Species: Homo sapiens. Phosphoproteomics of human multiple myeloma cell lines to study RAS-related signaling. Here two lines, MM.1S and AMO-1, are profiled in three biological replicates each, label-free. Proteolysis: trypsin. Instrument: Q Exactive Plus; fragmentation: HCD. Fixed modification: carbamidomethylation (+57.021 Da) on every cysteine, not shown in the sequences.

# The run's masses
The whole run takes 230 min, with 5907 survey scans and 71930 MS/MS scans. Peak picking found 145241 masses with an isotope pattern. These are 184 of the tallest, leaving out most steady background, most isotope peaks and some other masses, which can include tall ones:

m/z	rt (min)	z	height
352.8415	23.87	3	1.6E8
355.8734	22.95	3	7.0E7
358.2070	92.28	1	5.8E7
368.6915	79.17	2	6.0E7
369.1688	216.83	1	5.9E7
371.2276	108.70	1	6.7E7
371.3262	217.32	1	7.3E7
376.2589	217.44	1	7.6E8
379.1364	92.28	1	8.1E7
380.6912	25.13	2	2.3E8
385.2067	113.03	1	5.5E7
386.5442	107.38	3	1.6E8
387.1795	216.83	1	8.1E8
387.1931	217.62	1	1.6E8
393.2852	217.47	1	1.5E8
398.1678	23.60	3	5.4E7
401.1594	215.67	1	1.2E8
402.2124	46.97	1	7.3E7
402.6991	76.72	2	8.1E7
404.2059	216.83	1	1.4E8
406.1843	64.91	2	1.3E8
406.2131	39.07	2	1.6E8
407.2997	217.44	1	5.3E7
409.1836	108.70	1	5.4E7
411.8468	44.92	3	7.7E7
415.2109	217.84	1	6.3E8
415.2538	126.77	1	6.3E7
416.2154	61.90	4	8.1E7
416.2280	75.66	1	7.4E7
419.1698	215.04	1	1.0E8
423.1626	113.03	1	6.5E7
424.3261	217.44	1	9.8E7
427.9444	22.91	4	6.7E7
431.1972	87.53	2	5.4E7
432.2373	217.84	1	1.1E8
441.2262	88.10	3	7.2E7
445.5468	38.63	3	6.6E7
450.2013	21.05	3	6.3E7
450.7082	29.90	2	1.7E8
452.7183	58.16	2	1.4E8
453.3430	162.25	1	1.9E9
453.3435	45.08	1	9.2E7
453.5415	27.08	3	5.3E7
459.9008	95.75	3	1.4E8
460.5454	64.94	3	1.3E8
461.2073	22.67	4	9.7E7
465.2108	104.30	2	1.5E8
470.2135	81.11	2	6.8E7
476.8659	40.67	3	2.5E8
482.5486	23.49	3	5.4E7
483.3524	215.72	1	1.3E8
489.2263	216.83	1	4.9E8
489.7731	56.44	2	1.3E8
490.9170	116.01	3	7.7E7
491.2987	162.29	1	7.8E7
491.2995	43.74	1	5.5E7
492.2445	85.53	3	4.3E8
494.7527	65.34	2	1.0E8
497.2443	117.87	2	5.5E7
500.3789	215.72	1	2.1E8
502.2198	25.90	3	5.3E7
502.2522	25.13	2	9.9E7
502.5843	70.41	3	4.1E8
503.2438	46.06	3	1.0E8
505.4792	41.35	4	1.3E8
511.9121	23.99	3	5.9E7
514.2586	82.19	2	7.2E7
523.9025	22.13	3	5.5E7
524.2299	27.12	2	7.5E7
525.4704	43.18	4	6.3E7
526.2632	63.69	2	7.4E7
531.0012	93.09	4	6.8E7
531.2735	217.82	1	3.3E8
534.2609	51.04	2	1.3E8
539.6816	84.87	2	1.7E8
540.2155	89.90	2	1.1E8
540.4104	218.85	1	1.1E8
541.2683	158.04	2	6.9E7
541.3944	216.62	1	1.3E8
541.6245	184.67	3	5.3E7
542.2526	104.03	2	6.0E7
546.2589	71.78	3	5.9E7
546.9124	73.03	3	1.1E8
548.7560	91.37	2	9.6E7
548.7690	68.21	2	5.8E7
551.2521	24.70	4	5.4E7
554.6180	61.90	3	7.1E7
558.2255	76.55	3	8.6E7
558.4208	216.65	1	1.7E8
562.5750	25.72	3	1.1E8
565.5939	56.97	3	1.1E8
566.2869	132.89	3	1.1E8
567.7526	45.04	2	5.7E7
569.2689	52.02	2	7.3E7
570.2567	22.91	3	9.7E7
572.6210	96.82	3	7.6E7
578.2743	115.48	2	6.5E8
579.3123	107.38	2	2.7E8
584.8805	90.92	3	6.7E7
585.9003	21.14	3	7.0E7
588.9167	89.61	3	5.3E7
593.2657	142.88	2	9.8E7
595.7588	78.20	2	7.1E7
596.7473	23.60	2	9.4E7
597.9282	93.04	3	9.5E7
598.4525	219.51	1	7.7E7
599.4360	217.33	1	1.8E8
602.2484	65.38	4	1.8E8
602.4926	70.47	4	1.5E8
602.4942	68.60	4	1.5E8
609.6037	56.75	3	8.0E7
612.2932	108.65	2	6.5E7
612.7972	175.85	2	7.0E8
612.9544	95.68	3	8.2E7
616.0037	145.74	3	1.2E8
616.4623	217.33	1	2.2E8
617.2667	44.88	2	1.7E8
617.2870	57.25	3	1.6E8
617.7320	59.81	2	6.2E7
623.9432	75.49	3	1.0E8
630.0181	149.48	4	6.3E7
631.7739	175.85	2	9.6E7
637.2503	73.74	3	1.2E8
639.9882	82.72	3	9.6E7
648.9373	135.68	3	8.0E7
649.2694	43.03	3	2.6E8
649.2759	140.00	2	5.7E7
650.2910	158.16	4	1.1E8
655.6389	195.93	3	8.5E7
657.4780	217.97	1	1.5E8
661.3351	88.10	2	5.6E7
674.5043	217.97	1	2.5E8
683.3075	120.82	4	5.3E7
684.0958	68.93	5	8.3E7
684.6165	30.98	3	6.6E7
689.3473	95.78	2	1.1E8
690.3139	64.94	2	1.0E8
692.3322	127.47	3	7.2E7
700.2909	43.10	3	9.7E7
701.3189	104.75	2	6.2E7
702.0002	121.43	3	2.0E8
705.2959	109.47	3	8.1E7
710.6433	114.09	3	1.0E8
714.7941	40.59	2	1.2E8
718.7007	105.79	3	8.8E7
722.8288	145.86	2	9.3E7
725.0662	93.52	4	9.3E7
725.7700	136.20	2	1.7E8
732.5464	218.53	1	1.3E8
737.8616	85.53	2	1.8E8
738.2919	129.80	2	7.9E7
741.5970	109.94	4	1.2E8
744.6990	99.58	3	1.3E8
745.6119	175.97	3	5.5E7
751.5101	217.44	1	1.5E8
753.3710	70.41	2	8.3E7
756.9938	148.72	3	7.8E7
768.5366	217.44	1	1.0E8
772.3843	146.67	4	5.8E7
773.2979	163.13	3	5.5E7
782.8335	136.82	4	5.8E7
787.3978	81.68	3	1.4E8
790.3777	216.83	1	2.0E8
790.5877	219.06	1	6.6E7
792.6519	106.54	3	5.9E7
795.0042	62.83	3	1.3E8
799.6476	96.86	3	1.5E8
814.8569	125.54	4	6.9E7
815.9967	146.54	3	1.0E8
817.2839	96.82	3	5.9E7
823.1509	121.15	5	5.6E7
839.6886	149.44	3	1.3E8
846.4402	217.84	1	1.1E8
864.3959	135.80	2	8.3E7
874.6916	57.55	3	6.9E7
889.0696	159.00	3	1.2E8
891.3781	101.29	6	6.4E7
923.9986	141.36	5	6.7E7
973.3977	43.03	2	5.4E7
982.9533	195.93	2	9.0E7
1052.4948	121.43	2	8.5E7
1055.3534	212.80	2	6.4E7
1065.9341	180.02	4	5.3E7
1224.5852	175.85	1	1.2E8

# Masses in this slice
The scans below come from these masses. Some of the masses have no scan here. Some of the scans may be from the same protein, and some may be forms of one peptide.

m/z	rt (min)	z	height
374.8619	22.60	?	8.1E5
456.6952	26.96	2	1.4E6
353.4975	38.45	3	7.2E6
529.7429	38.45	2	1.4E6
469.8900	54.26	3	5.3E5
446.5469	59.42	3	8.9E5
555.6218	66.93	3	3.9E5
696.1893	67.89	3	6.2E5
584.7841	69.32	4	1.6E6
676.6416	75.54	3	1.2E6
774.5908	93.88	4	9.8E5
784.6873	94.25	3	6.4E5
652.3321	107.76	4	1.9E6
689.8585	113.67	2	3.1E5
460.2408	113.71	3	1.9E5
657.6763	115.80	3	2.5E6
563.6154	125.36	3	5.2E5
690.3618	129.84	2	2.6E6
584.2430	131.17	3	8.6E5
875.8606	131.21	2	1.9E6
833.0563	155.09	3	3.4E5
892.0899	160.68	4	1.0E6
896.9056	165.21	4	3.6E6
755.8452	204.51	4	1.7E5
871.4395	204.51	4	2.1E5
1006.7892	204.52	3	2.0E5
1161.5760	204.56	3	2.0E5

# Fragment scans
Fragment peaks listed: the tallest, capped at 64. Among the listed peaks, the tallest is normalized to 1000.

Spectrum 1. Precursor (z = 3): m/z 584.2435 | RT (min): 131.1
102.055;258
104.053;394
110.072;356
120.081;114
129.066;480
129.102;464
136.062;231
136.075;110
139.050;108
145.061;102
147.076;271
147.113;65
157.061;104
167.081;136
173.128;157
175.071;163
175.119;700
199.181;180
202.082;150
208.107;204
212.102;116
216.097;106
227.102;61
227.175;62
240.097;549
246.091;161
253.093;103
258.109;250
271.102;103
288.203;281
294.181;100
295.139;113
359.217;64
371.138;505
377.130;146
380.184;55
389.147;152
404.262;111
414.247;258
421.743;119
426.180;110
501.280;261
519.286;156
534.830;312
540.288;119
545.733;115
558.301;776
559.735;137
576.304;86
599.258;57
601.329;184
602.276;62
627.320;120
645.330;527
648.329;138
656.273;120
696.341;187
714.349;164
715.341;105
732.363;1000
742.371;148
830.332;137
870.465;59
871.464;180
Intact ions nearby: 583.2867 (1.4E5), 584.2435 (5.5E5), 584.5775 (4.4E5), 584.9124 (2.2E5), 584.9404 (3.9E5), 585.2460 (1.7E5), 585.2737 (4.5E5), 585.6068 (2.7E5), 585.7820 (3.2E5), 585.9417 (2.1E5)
Ion assignments:
175.119  y1
288.203  y2
599.258  y5
656.273  y6
830.332  y8
258.109  b2
389.147  b3
414.247  y4-H3PO4
501.280  y5-H3PO4
558.301  y6-H3PO4
645.330  y7-H3PO4
732.363  y8-H3PO4
240.097  b2-H2O
371.138  b3-H2O
102.055  a1
145.061  internal SG
147.076  internal SS-CO
157.061  internal SS-H2O
175.071  internal SS
202.082  internal NS
246.091  internal MN
377.130  internal MMN
104.053  Imm-M
Best candidate: EQMMNSSISSGSGS(+79.97)LR (90%); alternatively EQMMNSSISSGS(+79.97)GSLR (10%)

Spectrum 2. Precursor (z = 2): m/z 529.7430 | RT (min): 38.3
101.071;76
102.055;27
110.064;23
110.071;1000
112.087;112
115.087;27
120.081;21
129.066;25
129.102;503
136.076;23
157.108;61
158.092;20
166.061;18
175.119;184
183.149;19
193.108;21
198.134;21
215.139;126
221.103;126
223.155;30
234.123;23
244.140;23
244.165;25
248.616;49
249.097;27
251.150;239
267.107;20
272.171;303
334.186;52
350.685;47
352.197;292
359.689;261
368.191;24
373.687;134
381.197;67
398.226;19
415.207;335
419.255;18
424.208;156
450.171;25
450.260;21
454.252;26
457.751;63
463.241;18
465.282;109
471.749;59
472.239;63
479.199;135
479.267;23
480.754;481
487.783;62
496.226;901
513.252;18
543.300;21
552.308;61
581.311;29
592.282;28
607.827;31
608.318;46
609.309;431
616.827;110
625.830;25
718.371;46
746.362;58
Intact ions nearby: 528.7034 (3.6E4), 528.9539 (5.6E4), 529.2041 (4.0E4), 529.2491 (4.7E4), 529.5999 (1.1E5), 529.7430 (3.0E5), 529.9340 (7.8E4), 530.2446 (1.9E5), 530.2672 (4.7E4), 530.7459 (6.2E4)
Ion assignments:
450.171  y3
244.140  b2
381.197  b3
496.226  b4
248.616  b4++
609.309  b5
746.362  b6
373.687  b6++
215.139  y2-H3PO4
352.197  y3-H3PO4
465.282  y4-H3PO4
479.199  b4-NH3
592.282  b5-NH3
415.207  b7-H3PO4++
581.311  a5
718.371  a6
480.754  parent-H3PO4++
223.155  internal LH-CO
251.150  internal LH
110.071  Imm-H
112.087  Imm-R-NH3
Best candidate: RSHDLHT(+79.97)L (99%)

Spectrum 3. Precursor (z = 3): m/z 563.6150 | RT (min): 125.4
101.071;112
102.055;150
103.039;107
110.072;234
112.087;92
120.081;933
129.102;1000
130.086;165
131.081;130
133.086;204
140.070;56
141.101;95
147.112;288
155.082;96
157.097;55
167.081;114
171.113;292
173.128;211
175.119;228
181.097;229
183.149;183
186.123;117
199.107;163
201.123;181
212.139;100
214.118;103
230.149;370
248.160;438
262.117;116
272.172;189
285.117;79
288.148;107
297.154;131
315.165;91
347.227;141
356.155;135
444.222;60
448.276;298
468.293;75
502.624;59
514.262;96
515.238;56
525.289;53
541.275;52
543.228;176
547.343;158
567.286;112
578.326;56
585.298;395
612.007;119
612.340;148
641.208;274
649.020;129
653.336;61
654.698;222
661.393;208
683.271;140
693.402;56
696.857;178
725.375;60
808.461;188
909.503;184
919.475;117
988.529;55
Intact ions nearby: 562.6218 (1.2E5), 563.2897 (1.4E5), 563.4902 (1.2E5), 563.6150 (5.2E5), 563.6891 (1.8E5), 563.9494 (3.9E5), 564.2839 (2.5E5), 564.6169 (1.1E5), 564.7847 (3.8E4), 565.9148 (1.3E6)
Ion assignments:
147.112  y1
248.160  y2
347.227  y3
448.276  y4
547.343  y5
661.393  y6
808.461  y7
909.503  y8
230.149  b2
683.271  b7
129.102  y1-H2O
130.086  y1-NH3
212.139  b2-H2O
514.262  b6-H3PO4
585.298  b7-H3PO4
297.154  internal NVT-H2O
315.165  internal NVT
120.081  Imm-F
Best candidate: TKS(+79.97)TGGAPTFNVTVTK (45%); alternatively TKST(+79.97)GGAPTFNVTVTK (30%); alternatively T(+79.97)KSTGGAPTFNVTVTK (25%)

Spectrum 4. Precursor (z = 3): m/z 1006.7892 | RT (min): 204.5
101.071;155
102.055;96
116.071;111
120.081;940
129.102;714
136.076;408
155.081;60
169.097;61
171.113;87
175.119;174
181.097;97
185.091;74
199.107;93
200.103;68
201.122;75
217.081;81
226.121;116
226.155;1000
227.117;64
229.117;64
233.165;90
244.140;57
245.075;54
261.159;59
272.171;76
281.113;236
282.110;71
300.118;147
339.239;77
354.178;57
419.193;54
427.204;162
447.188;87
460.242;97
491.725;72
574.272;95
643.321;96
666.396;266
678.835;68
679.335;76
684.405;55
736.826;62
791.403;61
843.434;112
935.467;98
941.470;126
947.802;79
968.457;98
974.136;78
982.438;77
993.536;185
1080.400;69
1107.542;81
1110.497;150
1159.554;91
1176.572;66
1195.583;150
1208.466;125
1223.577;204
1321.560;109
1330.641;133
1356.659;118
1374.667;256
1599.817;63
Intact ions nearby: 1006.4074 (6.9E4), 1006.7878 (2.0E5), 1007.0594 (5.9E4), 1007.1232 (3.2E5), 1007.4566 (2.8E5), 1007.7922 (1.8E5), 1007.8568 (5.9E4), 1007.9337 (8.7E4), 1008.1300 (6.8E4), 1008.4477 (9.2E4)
Ion assignments:
175.119  y1
643.321  y5
843.434  y7
1107.542  y9
736.826  y12++
244.140  b2
1080.400  b9
1208.466  b10
1321.560  b11
1176.572  y10-H3PO4
1374.667  y12-H3PO4
1599.817  y14-H3PO4
227.117  b2-NH3
427.204  b4-H3PO4
574.272  b5-H3PO4
982.438  b9-H3PO4
491.725  b9-H3PO4++
1110.497  b10-H3PO4
1223.577  b11-H3PO4
974.136  parent-H3PO4+++
339.239  internal LPK
101.071  Imm-Q
120.081  Imm-F
136.076  Imm-Y
Best candidate: SRNS(+79.97)FSSYAQLPKPTS(+79.97)TYSLSSFFR (55%); alternatively SRNSFS(+79.97)SYAQLPKPTS(+79.97)TYSLSSFFR (10%); alternatively SRNS(+79.97)FSSYAQLPKPT(+79.97)STYSLSSFFR (10%); alternatively SRNSFSS(+79.97)YAQLPKPTS(+79.97)TYSLSSFFR (10%)

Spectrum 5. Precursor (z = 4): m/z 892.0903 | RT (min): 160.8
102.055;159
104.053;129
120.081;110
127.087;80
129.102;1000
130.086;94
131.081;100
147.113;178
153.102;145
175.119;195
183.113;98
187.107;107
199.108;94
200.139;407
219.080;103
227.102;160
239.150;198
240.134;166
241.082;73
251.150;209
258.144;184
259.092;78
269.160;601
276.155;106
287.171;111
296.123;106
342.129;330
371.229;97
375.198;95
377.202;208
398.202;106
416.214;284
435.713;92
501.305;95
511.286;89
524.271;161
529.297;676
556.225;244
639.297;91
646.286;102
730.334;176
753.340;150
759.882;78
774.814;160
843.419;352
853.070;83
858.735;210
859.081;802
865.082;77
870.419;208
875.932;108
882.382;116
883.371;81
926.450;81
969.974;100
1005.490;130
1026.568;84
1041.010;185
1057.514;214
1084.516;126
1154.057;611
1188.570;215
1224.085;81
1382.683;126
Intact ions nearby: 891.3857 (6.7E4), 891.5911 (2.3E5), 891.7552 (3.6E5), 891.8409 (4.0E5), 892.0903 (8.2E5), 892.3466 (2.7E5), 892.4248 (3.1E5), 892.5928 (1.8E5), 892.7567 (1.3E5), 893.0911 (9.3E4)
Ion assignments:
147.113  y1
276.155  y2
377.202  y3
524.271  y4
639.297  y5
753.340  y6
882.382  y7
287.171  b3
416.214  b4
529.297  b5
870.419  b8
435.713  b8++
1084.516  b10
129.102  y1-H2O
130.086  y1-NH3
258.144  y2-H2O
269.160  b3-H2O
398.202  b4-H2O
511.286  b5-H2O
131.081  a2
501.305  a5
342.129  internal PED
371.229  internal KEI
556.225  internal PEDVD
102.055  Imm-E
104.053  Imm-M
120.081  Imm-F
Best candidate: SAKEIPEDVDMEEEKES(+79.97)EDS(+79.97)DEENDFTEK with an M+2 precursor (90%)

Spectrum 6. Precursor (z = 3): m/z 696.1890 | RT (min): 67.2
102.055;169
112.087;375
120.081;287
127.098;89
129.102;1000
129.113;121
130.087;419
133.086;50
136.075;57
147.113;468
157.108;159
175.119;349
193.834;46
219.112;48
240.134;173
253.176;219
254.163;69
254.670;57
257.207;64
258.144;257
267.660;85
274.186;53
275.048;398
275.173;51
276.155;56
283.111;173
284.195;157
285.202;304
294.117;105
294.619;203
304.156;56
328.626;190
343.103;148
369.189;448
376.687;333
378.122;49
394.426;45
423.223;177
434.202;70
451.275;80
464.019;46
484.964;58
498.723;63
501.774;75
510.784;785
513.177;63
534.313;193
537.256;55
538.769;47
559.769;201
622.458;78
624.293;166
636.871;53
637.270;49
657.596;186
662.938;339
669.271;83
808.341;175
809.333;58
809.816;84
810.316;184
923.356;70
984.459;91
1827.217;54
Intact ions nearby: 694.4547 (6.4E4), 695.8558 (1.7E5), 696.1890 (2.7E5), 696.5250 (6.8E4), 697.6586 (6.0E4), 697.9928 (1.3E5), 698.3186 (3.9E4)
Ion assignments: nothing assigned
Best candidate: not identified

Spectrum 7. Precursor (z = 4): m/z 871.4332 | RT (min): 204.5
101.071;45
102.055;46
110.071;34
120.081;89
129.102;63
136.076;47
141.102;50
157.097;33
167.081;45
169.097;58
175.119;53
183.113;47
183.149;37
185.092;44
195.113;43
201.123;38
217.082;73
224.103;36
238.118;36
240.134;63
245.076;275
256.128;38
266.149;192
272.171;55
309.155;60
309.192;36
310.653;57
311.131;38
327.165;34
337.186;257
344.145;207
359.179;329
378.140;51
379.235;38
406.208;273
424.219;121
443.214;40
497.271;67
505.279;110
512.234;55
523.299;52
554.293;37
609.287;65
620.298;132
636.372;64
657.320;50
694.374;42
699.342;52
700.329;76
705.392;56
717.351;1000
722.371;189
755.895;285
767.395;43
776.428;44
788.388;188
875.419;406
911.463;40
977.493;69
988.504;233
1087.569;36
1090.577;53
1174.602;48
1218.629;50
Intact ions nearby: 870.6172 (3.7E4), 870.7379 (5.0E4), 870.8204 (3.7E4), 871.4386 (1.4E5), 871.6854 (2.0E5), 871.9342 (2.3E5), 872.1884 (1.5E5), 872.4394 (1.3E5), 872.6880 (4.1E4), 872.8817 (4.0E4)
Ion assignments:
175.119  y1
620.298  y6
310.653  y6++
717.351  y7
359.179  y7++
788.388  y8
875.419  y9
988.504  y10
1087.569  y11
1174.602  y12
755.895  y16++
245.076  b2
344.145  b3
443.214  b4
699.342  y7-H2O
700.329  y7-NH3
512.234  b5-H3PO4
609.287  b6-H3PO4
722.371  b7-H3PO4
977.493  b10-H3PO4
1090.577  b11-H3PO4
1218.629  b12-H3PO4
217.082  a2
141.102  internal AP-CO
157.097  internal PS-CO
167.081  internal PS-H2O
169.097  internal AP
183.113  internal SL-H2O
185.092  internal PS
195.113  internal PP
201.123  internal SL
238.118  internal PSA-H2O
240.134  internal PAA
256.128  internal PSA
266.149  internal APP
327.165  internal PAAS
337.186  internal APPA
378.140  internal S(+79.97)PL
424.219  internal PPAAS
497.271  internal PSALQ
554.293  internal PSALQG
101.071  Imm-Q
102.055  Imm-E
Best candidate: DEVVS(+79.97)PLPSALQGPSGSLSAPPAASVISAPPSSSSR (90%)

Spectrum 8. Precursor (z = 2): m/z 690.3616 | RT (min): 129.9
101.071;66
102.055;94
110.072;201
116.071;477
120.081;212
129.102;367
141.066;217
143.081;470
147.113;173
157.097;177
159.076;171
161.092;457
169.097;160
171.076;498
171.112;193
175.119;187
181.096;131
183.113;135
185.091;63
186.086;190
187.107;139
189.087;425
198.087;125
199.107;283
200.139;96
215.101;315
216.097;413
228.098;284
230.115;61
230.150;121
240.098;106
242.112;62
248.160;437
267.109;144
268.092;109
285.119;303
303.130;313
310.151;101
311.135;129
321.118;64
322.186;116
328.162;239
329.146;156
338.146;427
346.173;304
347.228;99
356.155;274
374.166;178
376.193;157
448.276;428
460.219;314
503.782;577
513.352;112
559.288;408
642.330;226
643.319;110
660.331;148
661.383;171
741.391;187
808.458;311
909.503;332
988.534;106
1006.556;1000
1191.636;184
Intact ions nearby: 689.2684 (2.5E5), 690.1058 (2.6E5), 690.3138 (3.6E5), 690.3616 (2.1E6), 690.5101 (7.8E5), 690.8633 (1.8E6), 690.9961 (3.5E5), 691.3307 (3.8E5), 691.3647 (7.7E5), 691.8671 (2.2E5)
Ion assignments:
147.113  y1
248.160  y2
347.228  y3
448.276  y4
661.383  y6
808.458  y7
909.503  y8
1006.556  y9
503.782  y9++
1191.636  y12
189.087  b2
303.130  b4
374.166  b5
129.102  y1-H2O
230.150  y2-H2O
171.076  b2-H2O
228.098  b3-H2O
285.119  b4-H2O
356.155  b5-H2O
161.092  a2
346.173  a5
141.066  internal TG-H2O
159.076  internal TG
169.097  internal AP
171.112  internal PT-CO
181.096  internal PT-H2O
186.086  internal GGA
198.087  internal TGG-H2O
199.107  internal PT
216.097  internal TGG
460.219  internal PTFN
559.288  internal PTFNV
660.331  internal PTFNVT
120.081  Imm-F
Best candidate: STGGAPTFNVTVTK (99%)

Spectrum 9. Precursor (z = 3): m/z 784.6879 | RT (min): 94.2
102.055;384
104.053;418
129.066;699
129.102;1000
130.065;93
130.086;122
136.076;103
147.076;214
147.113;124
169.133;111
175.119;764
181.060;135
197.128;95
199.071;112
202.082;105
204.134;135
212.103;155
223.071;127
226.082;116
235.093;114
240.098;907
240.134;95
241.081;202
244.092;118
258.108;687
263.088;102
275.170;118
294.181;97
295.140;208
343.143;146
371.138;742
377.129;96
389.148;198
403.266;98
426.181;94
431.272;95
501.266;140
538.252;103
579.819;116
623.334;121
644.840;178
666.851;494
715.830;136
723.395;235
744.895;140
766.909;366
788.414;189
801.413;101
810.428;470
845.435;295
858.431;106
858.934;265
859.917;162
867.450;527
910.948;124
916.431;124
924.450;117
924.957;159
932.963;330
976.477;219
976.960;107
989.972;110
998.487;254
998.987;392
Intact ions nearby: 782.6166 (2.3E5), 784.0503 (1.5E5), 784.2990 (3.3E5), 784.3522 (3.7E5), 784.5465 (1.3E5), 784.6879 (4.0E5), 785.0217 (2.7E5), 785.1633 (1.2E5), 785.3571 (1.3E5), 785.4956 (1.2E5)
Ion assignments:
175.119  y1
431.272  y3
916.431  y17++
258.108  b2
389.148  b3
579.819  y11-H3PO4++
623.334  y12-H3PO4++
666.851  y13-H3PO4++
723.395  y14-H3PO4++
766.909  y15-H3PO4++
810.428  y16-H3PO4++
867.450  y17-H3PO4++
932.963  y18-H3PO4++
998.487  y19-H3PO4++
240.098  b2-H2O
241.081  b2-NH3
371.138  b3-H2O
102.055  a1
202.082  internal NS
235.093  internal MM-CO
263.088  internal MM
377.129  internal MMN
104.053  Imm-M
998.987  y19-H3PO4++ iso1
Best candidate: EQMMNSSISSGSGSLRTS(+79.97)QKR with an M+1 precursor (30%); alternatively EQMMNSSISSGS(+79.97)GSLRTSQKR with an M+1 precursor (30%); alternatively EQMMNSSISSGSGS(+79.97)LRTSQKR with an M+1 precursor (20%); alternatively EQMMNSSISSGSGSLRT(+79.97)SQKR with an M+1 precursor (10%)

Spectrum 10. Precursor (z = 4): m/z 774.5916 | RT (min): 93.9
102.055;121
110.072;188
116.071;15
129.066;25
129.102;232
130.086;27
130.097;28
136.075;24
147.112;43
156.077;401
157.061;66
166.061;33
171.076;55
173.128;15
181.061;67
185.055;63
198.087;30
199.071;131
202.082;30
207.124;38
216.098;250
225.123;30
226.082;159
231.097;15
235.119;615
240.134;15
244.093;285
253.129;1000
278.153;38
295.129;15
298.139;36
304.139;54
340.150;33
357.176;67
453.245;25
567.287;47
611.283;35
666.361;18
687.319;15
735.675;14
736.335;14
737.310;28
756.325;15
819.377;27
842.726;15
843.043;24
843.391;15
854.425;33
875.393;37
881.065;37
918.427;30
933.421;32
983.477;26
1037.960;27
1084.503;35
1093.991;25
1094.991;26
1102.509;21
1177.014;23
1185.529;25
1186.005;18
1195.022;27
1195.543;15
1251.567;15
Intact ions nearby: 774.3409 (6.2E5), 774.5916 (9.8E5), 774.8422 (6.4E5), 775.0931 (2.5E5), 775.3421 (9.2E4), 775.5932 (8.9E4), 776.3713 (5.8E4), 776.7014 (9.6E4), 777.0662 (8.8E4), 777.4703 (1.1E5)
Ion assignments:
156.077  y1
253.129  y2
453.245  y4
567.287  y5
666.361  y6
983.477  y9
918.427  y16++
819.377  y21+++
244.093  b2
357.176  b3
235.119  y2-H2O
1102.509  y19-H2O++
226.082  b2-H2O
340.150  b3-NH3
216.098  a2
202.082  internal NS
231.097  internal TE
102.055  Imm-E
110.072  Imm-H
Best candidate: NELDS(+79.97)PHEEKQDKENHTESTVNSLPH with an M+1 precursor (80%); alternatively NELDSPHEEKQDKENHT(+79.97)ESTVNSLPH with an M+1 precursor (10%)

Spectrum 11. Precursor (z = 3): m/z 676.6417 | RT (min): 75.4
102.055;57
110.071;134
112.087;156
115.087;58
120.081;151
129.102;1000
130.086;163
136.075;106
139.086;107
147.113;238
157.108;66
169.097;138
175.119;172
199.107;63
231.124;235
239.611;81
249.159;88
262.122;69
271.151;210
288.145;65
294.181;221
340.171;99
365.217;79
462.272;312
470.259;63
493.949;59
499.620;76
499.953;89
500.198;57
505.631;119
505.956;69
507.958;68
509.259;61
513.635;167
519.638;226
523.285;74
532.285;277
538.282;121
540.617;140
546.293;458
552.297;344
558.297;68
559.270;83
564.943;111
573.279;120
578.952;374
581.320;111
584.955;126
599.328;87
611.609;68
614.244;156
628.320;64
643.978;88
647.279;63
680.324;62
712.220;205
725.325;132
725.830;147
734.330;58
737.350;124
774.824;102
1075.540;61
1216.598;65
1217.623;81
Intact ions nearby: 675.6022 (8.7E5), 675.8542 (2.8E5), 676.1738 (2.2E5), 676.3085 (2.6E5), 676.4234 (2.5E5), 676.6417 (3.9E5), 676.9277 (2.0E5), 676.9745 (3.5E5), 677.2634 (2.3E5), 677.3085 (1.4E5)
Ion assignments:
147.113  y1
294.181  y2
365.217  y3
462.272  y4
599.328  y5
523.285  y10++
271.151  b2
712.220  b5
129.102  y1-H2O
130.086  y1-NH3
340.171  b3-H3PO4
500.198  b4-H3PO4
614.244  b5-H3PO4
734.330  b15-H3PO4++
110.071  Imm-H
112.087  Imm-R-NH3
120.081  Imm-F
Best candidate: RNS(+79.97)CNVGGGGGGFKHPAFK with an M+1 precursor (99%)

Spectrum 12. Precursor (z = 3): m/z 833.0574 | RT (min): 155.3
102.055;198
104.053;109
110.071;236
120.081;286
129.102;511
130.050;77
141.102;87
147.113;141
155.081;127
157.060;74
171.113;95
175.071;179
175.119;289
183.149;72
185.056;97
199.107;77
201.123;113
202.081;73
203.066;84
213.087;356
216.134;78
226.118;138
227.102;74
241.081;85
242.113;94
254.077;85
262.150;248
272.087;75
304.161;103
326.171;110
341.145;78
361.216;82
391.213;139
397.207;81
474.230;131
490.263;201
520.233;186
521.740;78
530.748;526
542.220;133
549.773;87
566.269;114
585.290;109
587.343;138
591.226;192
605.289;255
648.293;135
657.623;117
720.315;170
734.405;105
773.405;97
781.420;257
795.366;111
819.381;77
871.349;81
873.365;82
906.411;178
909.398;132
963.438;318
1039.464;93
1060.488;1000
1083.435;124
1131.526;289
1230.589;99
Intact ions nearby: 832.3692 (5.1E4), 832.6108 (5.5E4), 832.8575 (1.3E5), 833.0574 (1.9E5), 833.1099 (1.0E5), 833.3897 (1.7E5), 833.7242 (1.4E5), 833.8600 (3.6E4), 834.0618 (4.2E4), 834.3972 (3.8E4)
Ion assignments:
175.119  y1
262.150  y2
361.216  y3
490.263  y4
605.289  y5
720.315  y6
819.381  y7
906.411  y8
963.438  y9
1060.488  y10
530.748  y10++
1131.526  y11
566.269  y11++
1230.589  y12
216.134  b2
871.349  b8
1083.435  b10
542.220  b10++
521.740  y10-H2O++
199.107  b2-NH3
549.773  b11-H3PO4++
585.290  b12-H3PO4++
155.081  internal PG
157.060  internal SS-H2O
171.113  internal AV
175.071  internal SS
201.123  internal IS
202.081  internal SN
213.087  internal PD
226.118  internal APG
242.113  internal PGS
326.171  internal PDL
397.207  internal PDLA
102.055  Imm-E
Best candidate: SKS(+79.97)ISSSNPDLAVAPGSVDDEVSR (30%); alternatively SKSIS(+79.97)SSNPDLAVAPGSVDDEVSR (30%); alternatively SKSISSS(+79.97)NPDLAVAPGSVDDEVSR (20%); alternatively SKSISS(+79.97)SNPDLAVAPGSVDDEVSR (15%)

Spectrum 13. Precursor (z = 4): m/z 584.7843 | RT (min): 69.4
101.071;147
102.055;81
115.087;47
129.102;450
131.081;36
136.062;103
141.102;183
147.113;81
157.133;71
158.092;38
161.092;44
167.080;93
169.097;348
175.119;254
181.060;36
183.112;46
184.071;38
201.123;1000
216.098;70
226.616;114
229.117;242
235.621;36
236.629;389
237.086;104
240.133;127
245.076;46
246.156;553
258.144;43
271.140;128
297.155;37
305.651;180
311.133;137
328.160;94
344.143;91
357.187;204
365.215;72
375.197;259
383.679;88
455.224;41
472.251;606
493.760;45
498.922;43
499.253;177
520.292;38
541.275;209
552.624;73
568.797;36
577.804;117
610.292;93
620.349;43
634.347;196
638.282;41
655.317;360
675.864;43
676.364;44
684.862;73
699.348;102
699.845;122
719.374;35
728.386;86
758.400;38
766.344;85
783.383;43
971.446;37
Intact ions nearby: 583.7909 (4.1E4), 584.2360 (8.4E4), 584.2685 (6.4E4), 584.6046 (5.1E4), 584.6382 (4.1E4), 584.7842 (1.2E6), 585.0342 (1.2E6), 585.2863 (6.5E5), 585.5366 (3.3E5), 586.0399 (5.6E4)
Ion assignments: nothing assigned
Best candidate: none found

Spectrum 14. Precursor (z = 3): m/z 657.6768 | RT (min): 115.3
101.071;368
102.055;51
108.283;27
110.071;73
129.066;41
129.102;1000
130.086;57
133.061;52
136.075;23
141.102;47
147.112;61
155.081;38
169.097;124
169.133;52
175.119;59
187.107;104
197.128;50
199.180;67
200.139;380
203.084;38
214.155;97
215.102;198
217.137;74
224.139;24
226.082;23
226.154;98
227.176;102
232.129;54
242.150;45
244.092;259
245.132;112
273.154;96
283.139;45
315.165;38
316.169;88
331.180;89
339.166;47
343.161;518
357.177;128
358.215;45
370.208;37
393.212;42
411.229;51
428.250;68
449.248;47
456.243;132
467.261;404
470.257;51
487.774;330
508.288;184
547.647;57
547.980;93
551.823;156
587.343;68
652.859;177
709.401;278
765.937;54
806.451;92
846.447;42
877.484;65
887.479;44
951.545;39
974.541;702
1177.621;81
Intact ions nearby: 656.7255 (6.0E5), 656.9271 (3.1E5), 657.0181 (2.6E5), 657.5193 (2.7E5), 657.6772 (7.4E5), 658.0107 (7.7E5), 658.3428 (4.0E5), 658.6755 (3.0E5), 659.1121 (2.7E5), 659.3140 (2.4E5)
Ion assignments: nothing assigned
Best candidate: no confident match

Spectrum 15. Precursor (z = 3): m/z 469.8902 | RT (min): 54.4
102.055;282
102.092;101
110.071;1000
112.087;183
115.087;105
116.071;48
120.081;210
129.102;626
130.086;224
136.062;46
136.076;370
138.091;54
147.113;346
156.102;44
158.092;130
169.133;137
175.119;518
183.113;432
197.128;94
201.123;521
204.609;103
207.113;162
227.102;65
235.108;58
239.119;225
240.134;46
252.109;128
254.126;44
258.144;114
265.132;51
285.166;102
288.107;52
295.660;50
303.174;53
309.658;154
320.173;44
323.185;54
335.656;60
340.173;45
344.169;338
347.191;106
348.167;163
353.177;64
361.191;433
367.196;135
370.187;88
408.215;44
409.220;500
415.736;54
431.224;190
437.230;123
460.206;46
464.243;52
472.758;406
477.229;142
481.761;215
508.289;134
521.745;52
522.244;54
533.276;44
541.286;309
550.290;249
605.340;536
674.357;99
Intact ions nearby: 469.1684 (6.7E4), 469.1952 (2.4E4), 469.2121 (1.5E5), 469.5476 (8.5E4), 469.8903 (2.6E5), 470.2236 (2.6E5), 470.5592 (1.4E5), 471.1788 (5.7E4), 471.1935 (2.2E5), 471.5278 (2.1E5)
Ion assignments:
175.119  y1
409.220  y3
508.289  y4
605.340  y5
303.174  y5++
521.745  y8++
158.092  y1-NH3
674.357  y6-H3PO4
415.736  y7-H3PO4++
472.758  y8-H3PO4++
541.286  y9-H3PO4++
348.167  b3-H2O
309.658  b5-H2O++
353.177  b6-H3PO4++
102.055  a1
201.123  a2
437.230  parent-H3PO4+++
169.133  internal PV-CO
197.128  internal PV
207.113  internal SF-CO
235.108  internal SF
252.109  internal HN
110.071  Imm-H
112.087  Imm-R-NH3
120.081  Imm-F
522.244  y8++ iso1
Best candidate: EVHNRS(+79.97)PVSFR (99%)

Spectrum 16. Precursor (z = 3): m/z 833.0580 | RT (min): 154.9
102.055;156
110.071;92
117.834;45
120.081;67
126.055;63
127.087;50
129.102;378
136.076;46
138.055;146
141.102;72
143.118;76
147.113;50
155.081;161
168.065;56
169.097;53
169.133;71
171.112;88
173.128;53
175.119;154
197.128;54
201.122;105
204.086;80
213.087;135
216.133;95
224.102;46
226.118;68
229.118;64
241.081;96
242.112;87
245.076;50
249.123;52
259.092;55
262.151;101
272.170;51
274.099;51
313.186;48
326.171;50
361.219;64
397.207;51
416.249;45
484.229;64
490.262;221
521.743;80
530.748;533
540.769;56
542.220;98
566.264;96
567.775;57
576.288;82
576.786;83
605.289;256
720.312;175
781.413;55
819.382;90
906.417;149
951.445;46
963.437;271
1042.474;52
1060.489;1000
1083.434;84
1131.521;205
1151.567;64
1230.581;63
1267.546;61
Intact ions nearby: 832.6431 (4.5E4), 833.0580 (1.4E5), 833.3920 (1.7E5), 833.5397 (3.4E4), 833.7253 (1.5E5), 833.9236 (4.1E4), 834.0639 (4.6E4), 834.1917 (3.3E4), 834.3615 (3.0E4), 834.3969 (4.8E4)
Ion assignments:
175.119  y1
262.151  y2
361.219  y3
490.262  y4
605.289  y5
720.312  y6
819.382  y7
906.417  y8
963.437  y9
1060.489  y10
530.748  y10++
1131.521  y11
566.264  y11++
1230.581  y12
216.133  b2
416.249  b4
1083.434  b10
542.220  b10++
1267.546  b12
1042.474  y10-H2O
521.743  y10-H2O++
127.087  internal PG-CO
141.102  internal AP-CO
143.118  internal AV-CO
155.081  internal PG
169.097  internal AP
171.112  internal AV
173.128  internal SI-CO
201.122  internal SI
213.087  internal PD
224.102  internal PGS-H2O
226.118  internal APG
229.118  internal DL
242.112  internal PGS
245.076  internal DE
326.171  internal PDL
397.207  internal PDLA
102.055  Imm-E
Best candidate: SKSISSS(+79.97)NPDLAVAPGSVDDEVSR (45%); alternatively SKSIS(+79.97)SSNPDLAVAPGSVDDEVSR (30%); alternatively SKSISS(+79.97)SNPDLAVAPGSVDDEVSR (20%)

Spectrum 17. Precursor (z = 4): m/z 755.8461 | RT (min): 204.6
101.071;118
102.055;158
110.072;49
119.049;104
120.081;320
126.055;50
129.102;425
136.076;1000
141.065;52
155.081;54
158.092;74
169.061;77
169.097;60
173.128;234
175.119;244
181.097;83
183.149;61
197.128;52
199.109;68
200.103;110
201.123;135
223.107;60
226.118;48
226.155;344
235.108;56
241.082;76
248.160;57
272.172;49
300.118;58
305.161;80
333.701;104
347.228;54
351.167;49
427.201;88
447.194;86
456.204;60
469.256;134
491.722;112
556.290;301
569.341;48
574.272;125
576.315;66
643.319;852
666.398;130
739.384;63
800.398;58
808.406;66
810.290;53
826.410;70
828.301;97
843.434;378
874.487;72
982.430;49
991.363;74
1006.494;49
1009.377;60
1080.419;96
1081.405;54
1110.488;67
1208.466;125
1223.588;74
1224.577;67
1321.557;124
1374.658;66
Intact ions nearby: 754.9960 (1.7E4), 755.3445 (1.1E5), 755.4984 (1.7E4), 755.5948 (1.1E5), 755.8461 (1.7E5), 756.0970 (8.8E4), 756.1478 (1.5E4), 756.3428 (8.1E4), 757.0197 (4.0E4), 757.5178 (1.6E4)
Ion assignments:
175.119  y1
469.256  y3
556.290  y4
643.319  y5
843.434  y7
1006.494  y8
1009.377  b8
1080.419  b9
1208.466  b10
1321.557  b11
158.092  y1-NH3
305.161  y2-NH3
739.384  y6-NH3
826.410  y7-NH3
1374.658  y12-H3PO4
427.201  b4-H3PO4
574.272  b5-H3PO4
828.301  b7-H2O
991.363  b8-H2O
456.204  b8-H3PO4++
982.430  b9-H3PO4
491.722  b9-H3PO4++
1110.488  b10-H3PO4
1223.588  b11-H3PO4
173.128  internal SL-CO
181.097  internal PT-H2O
199.109  internal PT
200.103  internal AQ
201.123  internal SL
226.155  internal PK
235.108  internal SF
101.071  Imm-Q
120.081  Imm-F
136.076  Imm-Y
Best candidate: S(+79.97)RNSFSSYAQLPKPTS(+79.97)TYSLSSFFR with an M+2 precursor (30%); alternatively SRNS(+79.97)FSSYAQLPKPTS(+79.97)TYSLSSFFR with an M+2 precursor (20%); alternatively S(+79.97)RNSFSSYAQLPKPT(+79.97)STYSLSSFFR with an M+2 precursor (15%); alternatively SRNS(+79.97)FSSYAQLPKPT(+79.97)STYSLSSFFR with an M+2 precursor (15%)

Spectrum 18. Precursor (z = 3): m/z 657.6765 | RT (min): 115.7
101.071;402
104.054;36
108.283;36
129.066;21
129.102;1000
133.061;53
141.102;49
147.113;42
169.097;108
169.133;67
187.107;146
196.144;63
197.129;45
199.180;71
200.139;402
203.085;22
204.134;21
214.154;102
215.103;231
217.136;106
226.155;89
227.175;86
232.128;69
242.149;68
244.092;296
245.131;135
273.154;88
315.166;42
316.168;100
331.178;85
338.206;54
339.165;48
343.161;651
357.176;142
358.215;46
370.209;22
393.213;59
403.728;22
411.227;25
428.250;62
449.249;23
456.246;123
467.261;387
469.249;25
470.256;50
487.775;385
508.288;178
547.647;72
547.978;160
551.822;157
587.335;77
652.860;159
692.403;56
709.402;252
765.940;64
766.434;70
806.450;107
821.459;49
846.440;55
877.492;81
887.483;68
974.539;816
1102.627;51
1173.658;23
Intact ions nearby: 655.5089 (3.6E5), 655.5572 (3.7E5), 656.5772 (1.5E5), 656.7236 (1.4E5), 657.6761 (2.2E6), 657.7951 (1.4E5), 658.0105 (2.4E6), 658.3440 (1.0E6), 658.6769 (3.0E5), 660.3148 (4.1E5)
Ion assignments: nothing assigned
Best candidate: unidentified

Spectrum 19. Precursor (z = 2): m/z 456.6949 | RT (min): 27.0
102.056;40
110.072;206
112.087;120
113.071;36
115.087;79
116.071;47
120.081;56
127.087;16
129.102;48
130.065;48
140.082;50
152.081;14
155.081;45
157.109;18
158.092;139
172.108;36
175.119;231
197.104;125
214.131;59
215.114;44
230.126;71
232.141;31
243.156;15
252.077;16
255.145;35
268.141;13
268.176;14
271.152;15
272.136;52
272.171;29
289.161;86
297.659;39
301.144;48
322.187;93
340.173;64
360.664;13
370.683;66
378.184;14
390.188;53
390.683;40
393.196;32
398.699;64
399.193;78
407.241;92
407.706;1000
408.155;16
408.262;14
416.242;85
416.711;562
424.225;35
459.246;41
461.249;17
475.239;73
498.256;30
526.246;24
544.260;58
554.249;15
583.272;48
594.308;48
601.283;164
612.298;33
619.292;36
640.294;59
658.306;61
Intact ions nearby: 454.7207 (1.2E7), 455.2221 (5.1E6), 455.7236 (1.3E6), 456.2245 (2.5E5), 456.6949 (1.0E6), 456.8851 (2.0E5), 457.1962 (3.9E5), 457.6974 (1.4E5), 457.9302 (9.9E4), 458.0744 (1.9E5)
Ion assignments:
175.119  y1
232.141  y2
289.161  y3
475.239  y4
214.131  b2
271.152  b3
157.109  y1-H2O
158.092  y1-NH3
215.114  y2-NH3
272.136  y3-NH3
544.260  y5-H3PO4
601.283  y6-H3PO4
301.144  y6-H3PO4++
197.104  b2-NH3
340.173  b4-H3PO4
526.246  b5-H3PO4
583.272  b6-H3PO4
640.294  b7-H3PO4
243.156  a3
407.706  parent-H3PO4++
112.087  Imm-R-NH3
Best candidate: GRGS(+79.97)WGGR (99%)

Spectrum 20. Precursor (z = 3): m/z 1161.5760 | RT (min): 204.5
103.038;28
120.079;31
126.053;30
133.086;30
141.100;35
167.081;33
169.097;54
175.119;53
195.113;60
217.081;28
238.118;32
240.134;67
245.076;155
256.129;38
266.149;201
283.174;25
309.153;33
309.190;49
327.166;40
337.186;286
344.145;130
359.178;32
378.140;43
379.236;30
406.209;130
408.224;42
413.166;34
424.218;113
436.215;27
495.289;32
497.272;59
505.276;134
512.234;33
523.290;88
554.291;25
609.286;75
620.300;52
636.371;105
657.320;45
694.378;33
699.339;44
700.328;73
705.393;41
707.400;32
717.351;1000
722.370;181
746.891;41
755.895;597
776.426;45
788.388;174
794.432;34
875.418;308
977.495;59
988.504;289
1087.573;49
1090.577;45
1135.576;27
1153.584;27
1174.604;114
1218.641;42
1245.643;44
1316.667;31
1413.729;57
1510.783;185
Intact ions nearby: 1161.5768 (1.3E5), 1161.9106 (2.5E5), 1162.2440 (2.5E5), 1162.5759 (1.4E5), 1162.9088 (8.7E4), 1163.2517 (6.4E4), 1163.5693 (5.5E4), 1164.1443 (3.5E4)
The same neutral mass as scan 7, in a different charge state and at about the same time. The peaks in common include that scan's y7, y7++, y8, y9, y10, y11, y12 and y16++.
Ion assignments:
175.119  y1
436.215  y4
620.300  y6
717.351  y7
359.178  y7++
788.388  y8
875.418  y9
988.504  y10
1087.573  y11
1174.604  y12
1245.643  y13
1316.667  y14
1413.729  y15
1510.783  y16
755.895  y16++
245.076  b2
344.145  b3
699.339  y7-H2O
700.328  y7-NH3
746.891  y16-H2O++
512.234  b5-H3PO4
609.286  b6-H3PO4
722.370  b7-H3PO4
977.495  b10-H3PO4
1090.577  b11-H3PO4
1218.641  b12-H3PO4
217.081  a2
141.100  internal AP-CO
169.097  internal AP
195.113  internal PP
238.118  internal PSA-H2O
240.134  internal PAA
256.129  internal PSA
266.149  internal APP
327.166  internal PAAS
337.186  internal APPA
378.140  internal S(+79.97)PL
424.218  internal PPAAS
497.272  internal PSALQ
523.290  internal PPAASV
554.291  internal PSALQG
Best candidate: DEVVS(+79.97)PLPSALQGPSGSLSAPPAASVISAPPSSSSR (90%); alternatively DEVVSPLPS(+79.97)ALQGPSGSLSAPPAASVISAPPSSSSR (5%)

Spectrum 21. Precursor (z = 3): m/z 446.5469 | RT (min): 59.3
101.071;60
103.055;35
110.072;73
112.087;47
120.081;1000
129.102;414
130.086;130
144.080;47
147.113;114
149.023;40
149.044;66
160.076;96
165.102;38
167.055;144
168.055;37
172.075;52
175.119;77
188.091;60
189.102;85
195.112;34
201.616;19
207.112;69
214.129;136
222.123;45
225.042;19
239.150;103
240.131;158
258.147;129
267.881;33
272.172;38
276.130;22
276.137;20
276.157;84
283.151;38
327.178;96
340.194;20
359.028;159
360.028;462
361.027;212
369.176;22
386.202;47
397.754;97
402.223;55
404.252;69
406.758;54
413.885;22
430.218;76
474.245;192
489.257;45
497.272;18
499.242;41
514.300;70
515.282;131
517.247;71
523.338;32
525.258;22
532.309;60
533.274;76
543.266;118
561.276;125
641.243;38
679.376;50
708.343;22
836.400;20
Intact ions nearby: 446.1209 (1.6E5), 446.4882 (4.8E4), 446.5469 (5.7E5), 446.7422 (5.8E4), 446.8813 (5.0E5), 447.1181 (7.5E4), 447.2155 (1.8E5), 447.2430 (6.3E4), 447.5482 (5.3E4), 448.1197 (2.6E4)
Ion assignments:
147.113  y1
276.157  y2
404.252  y3
532.309  y4
679.376  y5
340.194  y5++
129.102  y1-H2O
130.086  y1-NH3
258.147  y2-H2O
514.300  y4-H2O
515.282  y4-NH3
327.178  b3-H3PO4
474.245  b4-H3PO4
561.276  b5-H3PO4
641.243  b5-H2O
708.343  b6-H3PO4
836.400  b7-H3PO4
413.885  parent-H3PO4+++
386.202  internal QKE
533.274  internal FQKE
101.071  Imm-Q
112.087  Imm-R-NH3
120.081  Imm-F
Best candidate: RTS(+79.97)FSFQKEK (65%); alternatively RT(+79.97)SFSFQKEK (35%)

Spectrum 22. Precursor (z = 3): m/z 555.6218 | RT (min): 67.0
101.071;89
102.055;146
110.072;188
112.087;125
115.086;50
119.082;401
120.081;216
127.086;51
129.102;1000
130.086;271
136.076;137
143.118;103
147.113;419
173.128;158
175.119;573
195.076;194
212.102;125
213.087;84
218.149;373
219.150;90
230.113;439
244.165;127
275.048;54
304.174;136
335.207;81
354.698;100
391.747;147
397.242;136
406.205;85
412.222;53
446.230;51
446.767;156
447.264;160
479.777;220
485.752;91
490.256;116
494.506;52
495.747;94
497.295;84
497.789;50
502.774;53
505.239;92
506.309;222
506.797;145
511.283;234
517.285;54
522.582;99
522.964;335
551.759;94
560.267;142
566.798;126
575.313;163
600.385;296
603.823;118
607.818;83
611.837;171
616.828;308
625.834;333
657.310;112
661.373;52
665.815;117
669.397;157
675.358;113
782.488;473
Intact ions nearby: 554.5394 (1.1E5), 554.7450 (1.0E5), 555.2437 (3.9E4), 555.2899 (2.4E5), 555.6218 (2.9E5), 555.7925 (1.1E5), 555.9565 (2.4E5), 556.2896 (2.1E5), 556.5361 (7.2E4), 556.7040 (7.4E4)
Ion assignments:
147.113  y1
218.149  y2
495.747  b8++
560.267  b9++
129.102  y1-H2O
130.086  y1-NH3
304.174  b5-H3PO4++
354.698  b6-H3PO4++
511.283  b9-H3PO4++
551.759  b9-NH3++
575.313  b10-H3PO4++
625.834  b11-H3PO4++
665.815  b11-H2O++
101.071  a1
522.964  parent-H3PO4+++
102.055  Imm-E
112.087  Imm-R-NH3
Best candidate: QRRPS(+79.97)TIAEQTVAK (90%); alternatively QRRPST(+79.97)IAEQTVAK (10%)

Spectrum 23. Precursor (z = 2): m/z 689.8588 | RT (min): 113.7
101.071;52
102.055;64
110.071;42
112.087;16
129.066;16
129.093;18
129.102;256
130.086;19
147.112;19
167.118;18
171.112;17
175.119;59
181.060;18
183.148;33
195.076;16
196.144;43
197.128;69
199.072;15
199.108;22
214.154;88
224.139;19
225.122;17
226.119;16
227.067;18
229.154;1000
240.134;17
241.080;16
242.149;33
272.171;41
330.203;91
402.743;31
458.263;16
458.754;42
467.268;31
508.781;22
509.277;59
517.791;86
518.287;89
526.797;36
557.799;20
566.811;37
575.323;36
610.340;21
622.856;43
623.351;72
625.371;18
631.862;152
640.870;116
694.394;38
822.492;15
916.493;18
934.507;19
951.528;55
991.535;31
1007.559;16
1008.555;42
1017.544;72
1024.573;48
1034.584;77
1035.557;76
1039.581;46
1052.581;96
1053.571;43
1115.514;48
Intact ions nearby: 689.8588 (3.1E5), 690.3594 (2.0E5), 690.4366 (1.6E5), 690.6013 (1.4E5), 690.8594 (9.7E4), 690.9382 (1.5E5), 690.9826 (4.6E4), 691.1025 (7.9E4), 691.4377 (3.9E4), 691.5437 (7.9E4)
Ion assignments:
229.154  y2
330.203  y3
242.149  b2
625.371  b6
1039.581  y10-H3PO4
224.139  b2-H2O
225.122  b2-NH3
509.277  b5-NH3
694.394  b7-H3PO4
822.492  b8-H3PO4
951.528  b9-H3PO4
1052.581  b10-H3PO4
526.797  b10-H3PO4++
575.323  b11-H3PO4++
101.071  a1
214.154  a2
640.870  parent-H3PO4++
129.066  internal GA
171.112  internal LG
199.108  internal TP
102.055  Imm-E
112.087  Imm-R-NH3
Best candidate: QLGARVS(+79.97)KETPL (90%); alternatively QLGARVSKET(+79.97)PL (5%)

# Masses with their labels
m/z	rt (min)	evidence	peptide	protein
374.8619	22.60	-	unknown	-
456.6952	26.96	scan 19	GRGS(+79.97)WGGR	MEPCE
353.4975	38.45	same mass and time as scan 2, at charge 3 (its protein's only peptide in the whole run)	RSHDLHT(+79.97)L	ACAP1 (rests on one peptide)
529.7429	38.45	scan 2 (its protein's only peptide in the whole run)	RSHDLHT(+79.97)L	ACAP1 (rests on one peptide)
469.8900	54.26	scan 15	EVHNRS(+79.97)PVSFR	SIK2
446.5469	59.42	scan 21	RTS(+79.97)FSFQKEK (site uncertain)	MAPKAP1
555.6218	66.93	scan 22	QRRPS(+79.97)TIAEQTVAK (site uncertain)	SIK2
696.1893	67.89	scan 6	unknown	-
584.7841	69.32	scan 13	unknown	-
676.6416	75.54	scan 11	RNS(+79.97)CNVGGGGGGFKHPAFK with an M+1 precursor	MEPCE
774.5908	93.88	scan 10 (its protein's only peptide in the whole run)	NELDS(+79.97)PHEEKQDKENHTESTVNSLPH with an M+1 precursor (site uncertain)	TRMT10A (rests on one peptide)
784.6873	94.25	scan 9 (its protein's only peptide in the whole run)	EQMMNSSISSGSGSLRTS(+79.97)QKR with an M+1 precursor (site uncertain)	DLG1 (rests on one peptide)
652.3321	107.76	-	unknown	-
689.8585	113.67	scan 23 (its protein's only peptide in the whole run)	QLGARVS(+79.97)KETPL (site uncertain)	MAPK12 (rests on one peptide)
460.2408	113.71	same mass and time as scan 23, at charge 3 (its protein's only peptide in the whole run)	QLGARVS(+79.97)KETPL (site uncertain)	MAPK12 (rests on one peptide)
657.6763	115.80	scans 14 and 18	unknown	-
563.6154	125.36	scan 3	TKS(+79.97)TGGAPTFNVTVTK (site uncertain)	PFN1
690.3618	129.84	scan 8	STGGAPTFNVTVTK	PFN1
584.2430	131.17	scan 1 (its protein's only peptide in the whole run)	EQMMNSSISSGSGS(+79.97)LR (site uncertain)	DLG1 (rests on one peptide)
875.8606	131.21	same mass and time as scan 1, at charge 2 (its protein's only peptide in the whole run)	EQMMNSSISSGSGS(+79.97)LR (site uncertain)	DLG1 (rests on one peptide)
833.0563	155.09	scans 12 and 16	SKSISSS(+79.97)NPDLAVAPGSVDDEVSR (site uncertain)	DOCK6
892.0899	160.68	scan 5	SAKEIPEDVDMEEEKES(+79.97)EDS(+79.97)DEENDFTEK with an M+2 precursor	WDR75
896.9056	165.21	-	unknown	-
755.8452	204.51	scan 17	S(+79.97)RNSFSSYAQLPKPTS(+79.97)TYSLSSFFR with an M+2 precursor (only a guess)	VIPAS39, if the peptide is right
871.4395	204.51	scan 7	DEVVS(+79.97)PLPSALQGPSGSLSAPPAASVISAPPSSSSR	MEPCE
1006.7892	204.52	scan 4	SRNS(+79.97)FSSYAQLPKPTS(+79.97)TYSLSSFFR (site uncertain)	VIPAS39
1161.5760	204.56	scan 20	DEVVS(+79.97)PLPSALQGPSGSLSAPPAASVISAPPSSSSR (site uncertain)	MEPCE

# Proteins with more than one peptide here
- Scans 1 and 9: 2 peptides of Disks large homolog 1 (DLG1, Q12959). These scans cover residues 562-582 of its 904 residues.
- Scans 3 and 8: 2 peptides of Profilin-1 (PFN1, P07737). These scans cover residues 90-105 of its 140 residues.
- Scans 7, 11, 19 and 20: 3 peptides of 7SK snRNA methylphosphate capping enzyme (MEPCE, Q7L2J0). These scans cover residues 150-168, 326-361 and 387-394 of its 689 residues.
- Scans 15 and 22: 2 peptides of Serine/threonine-protein kinase SIK2 (SIK2, Q9H0K1). These scans cover residues 354-367 and 571-581 of its 926 residues.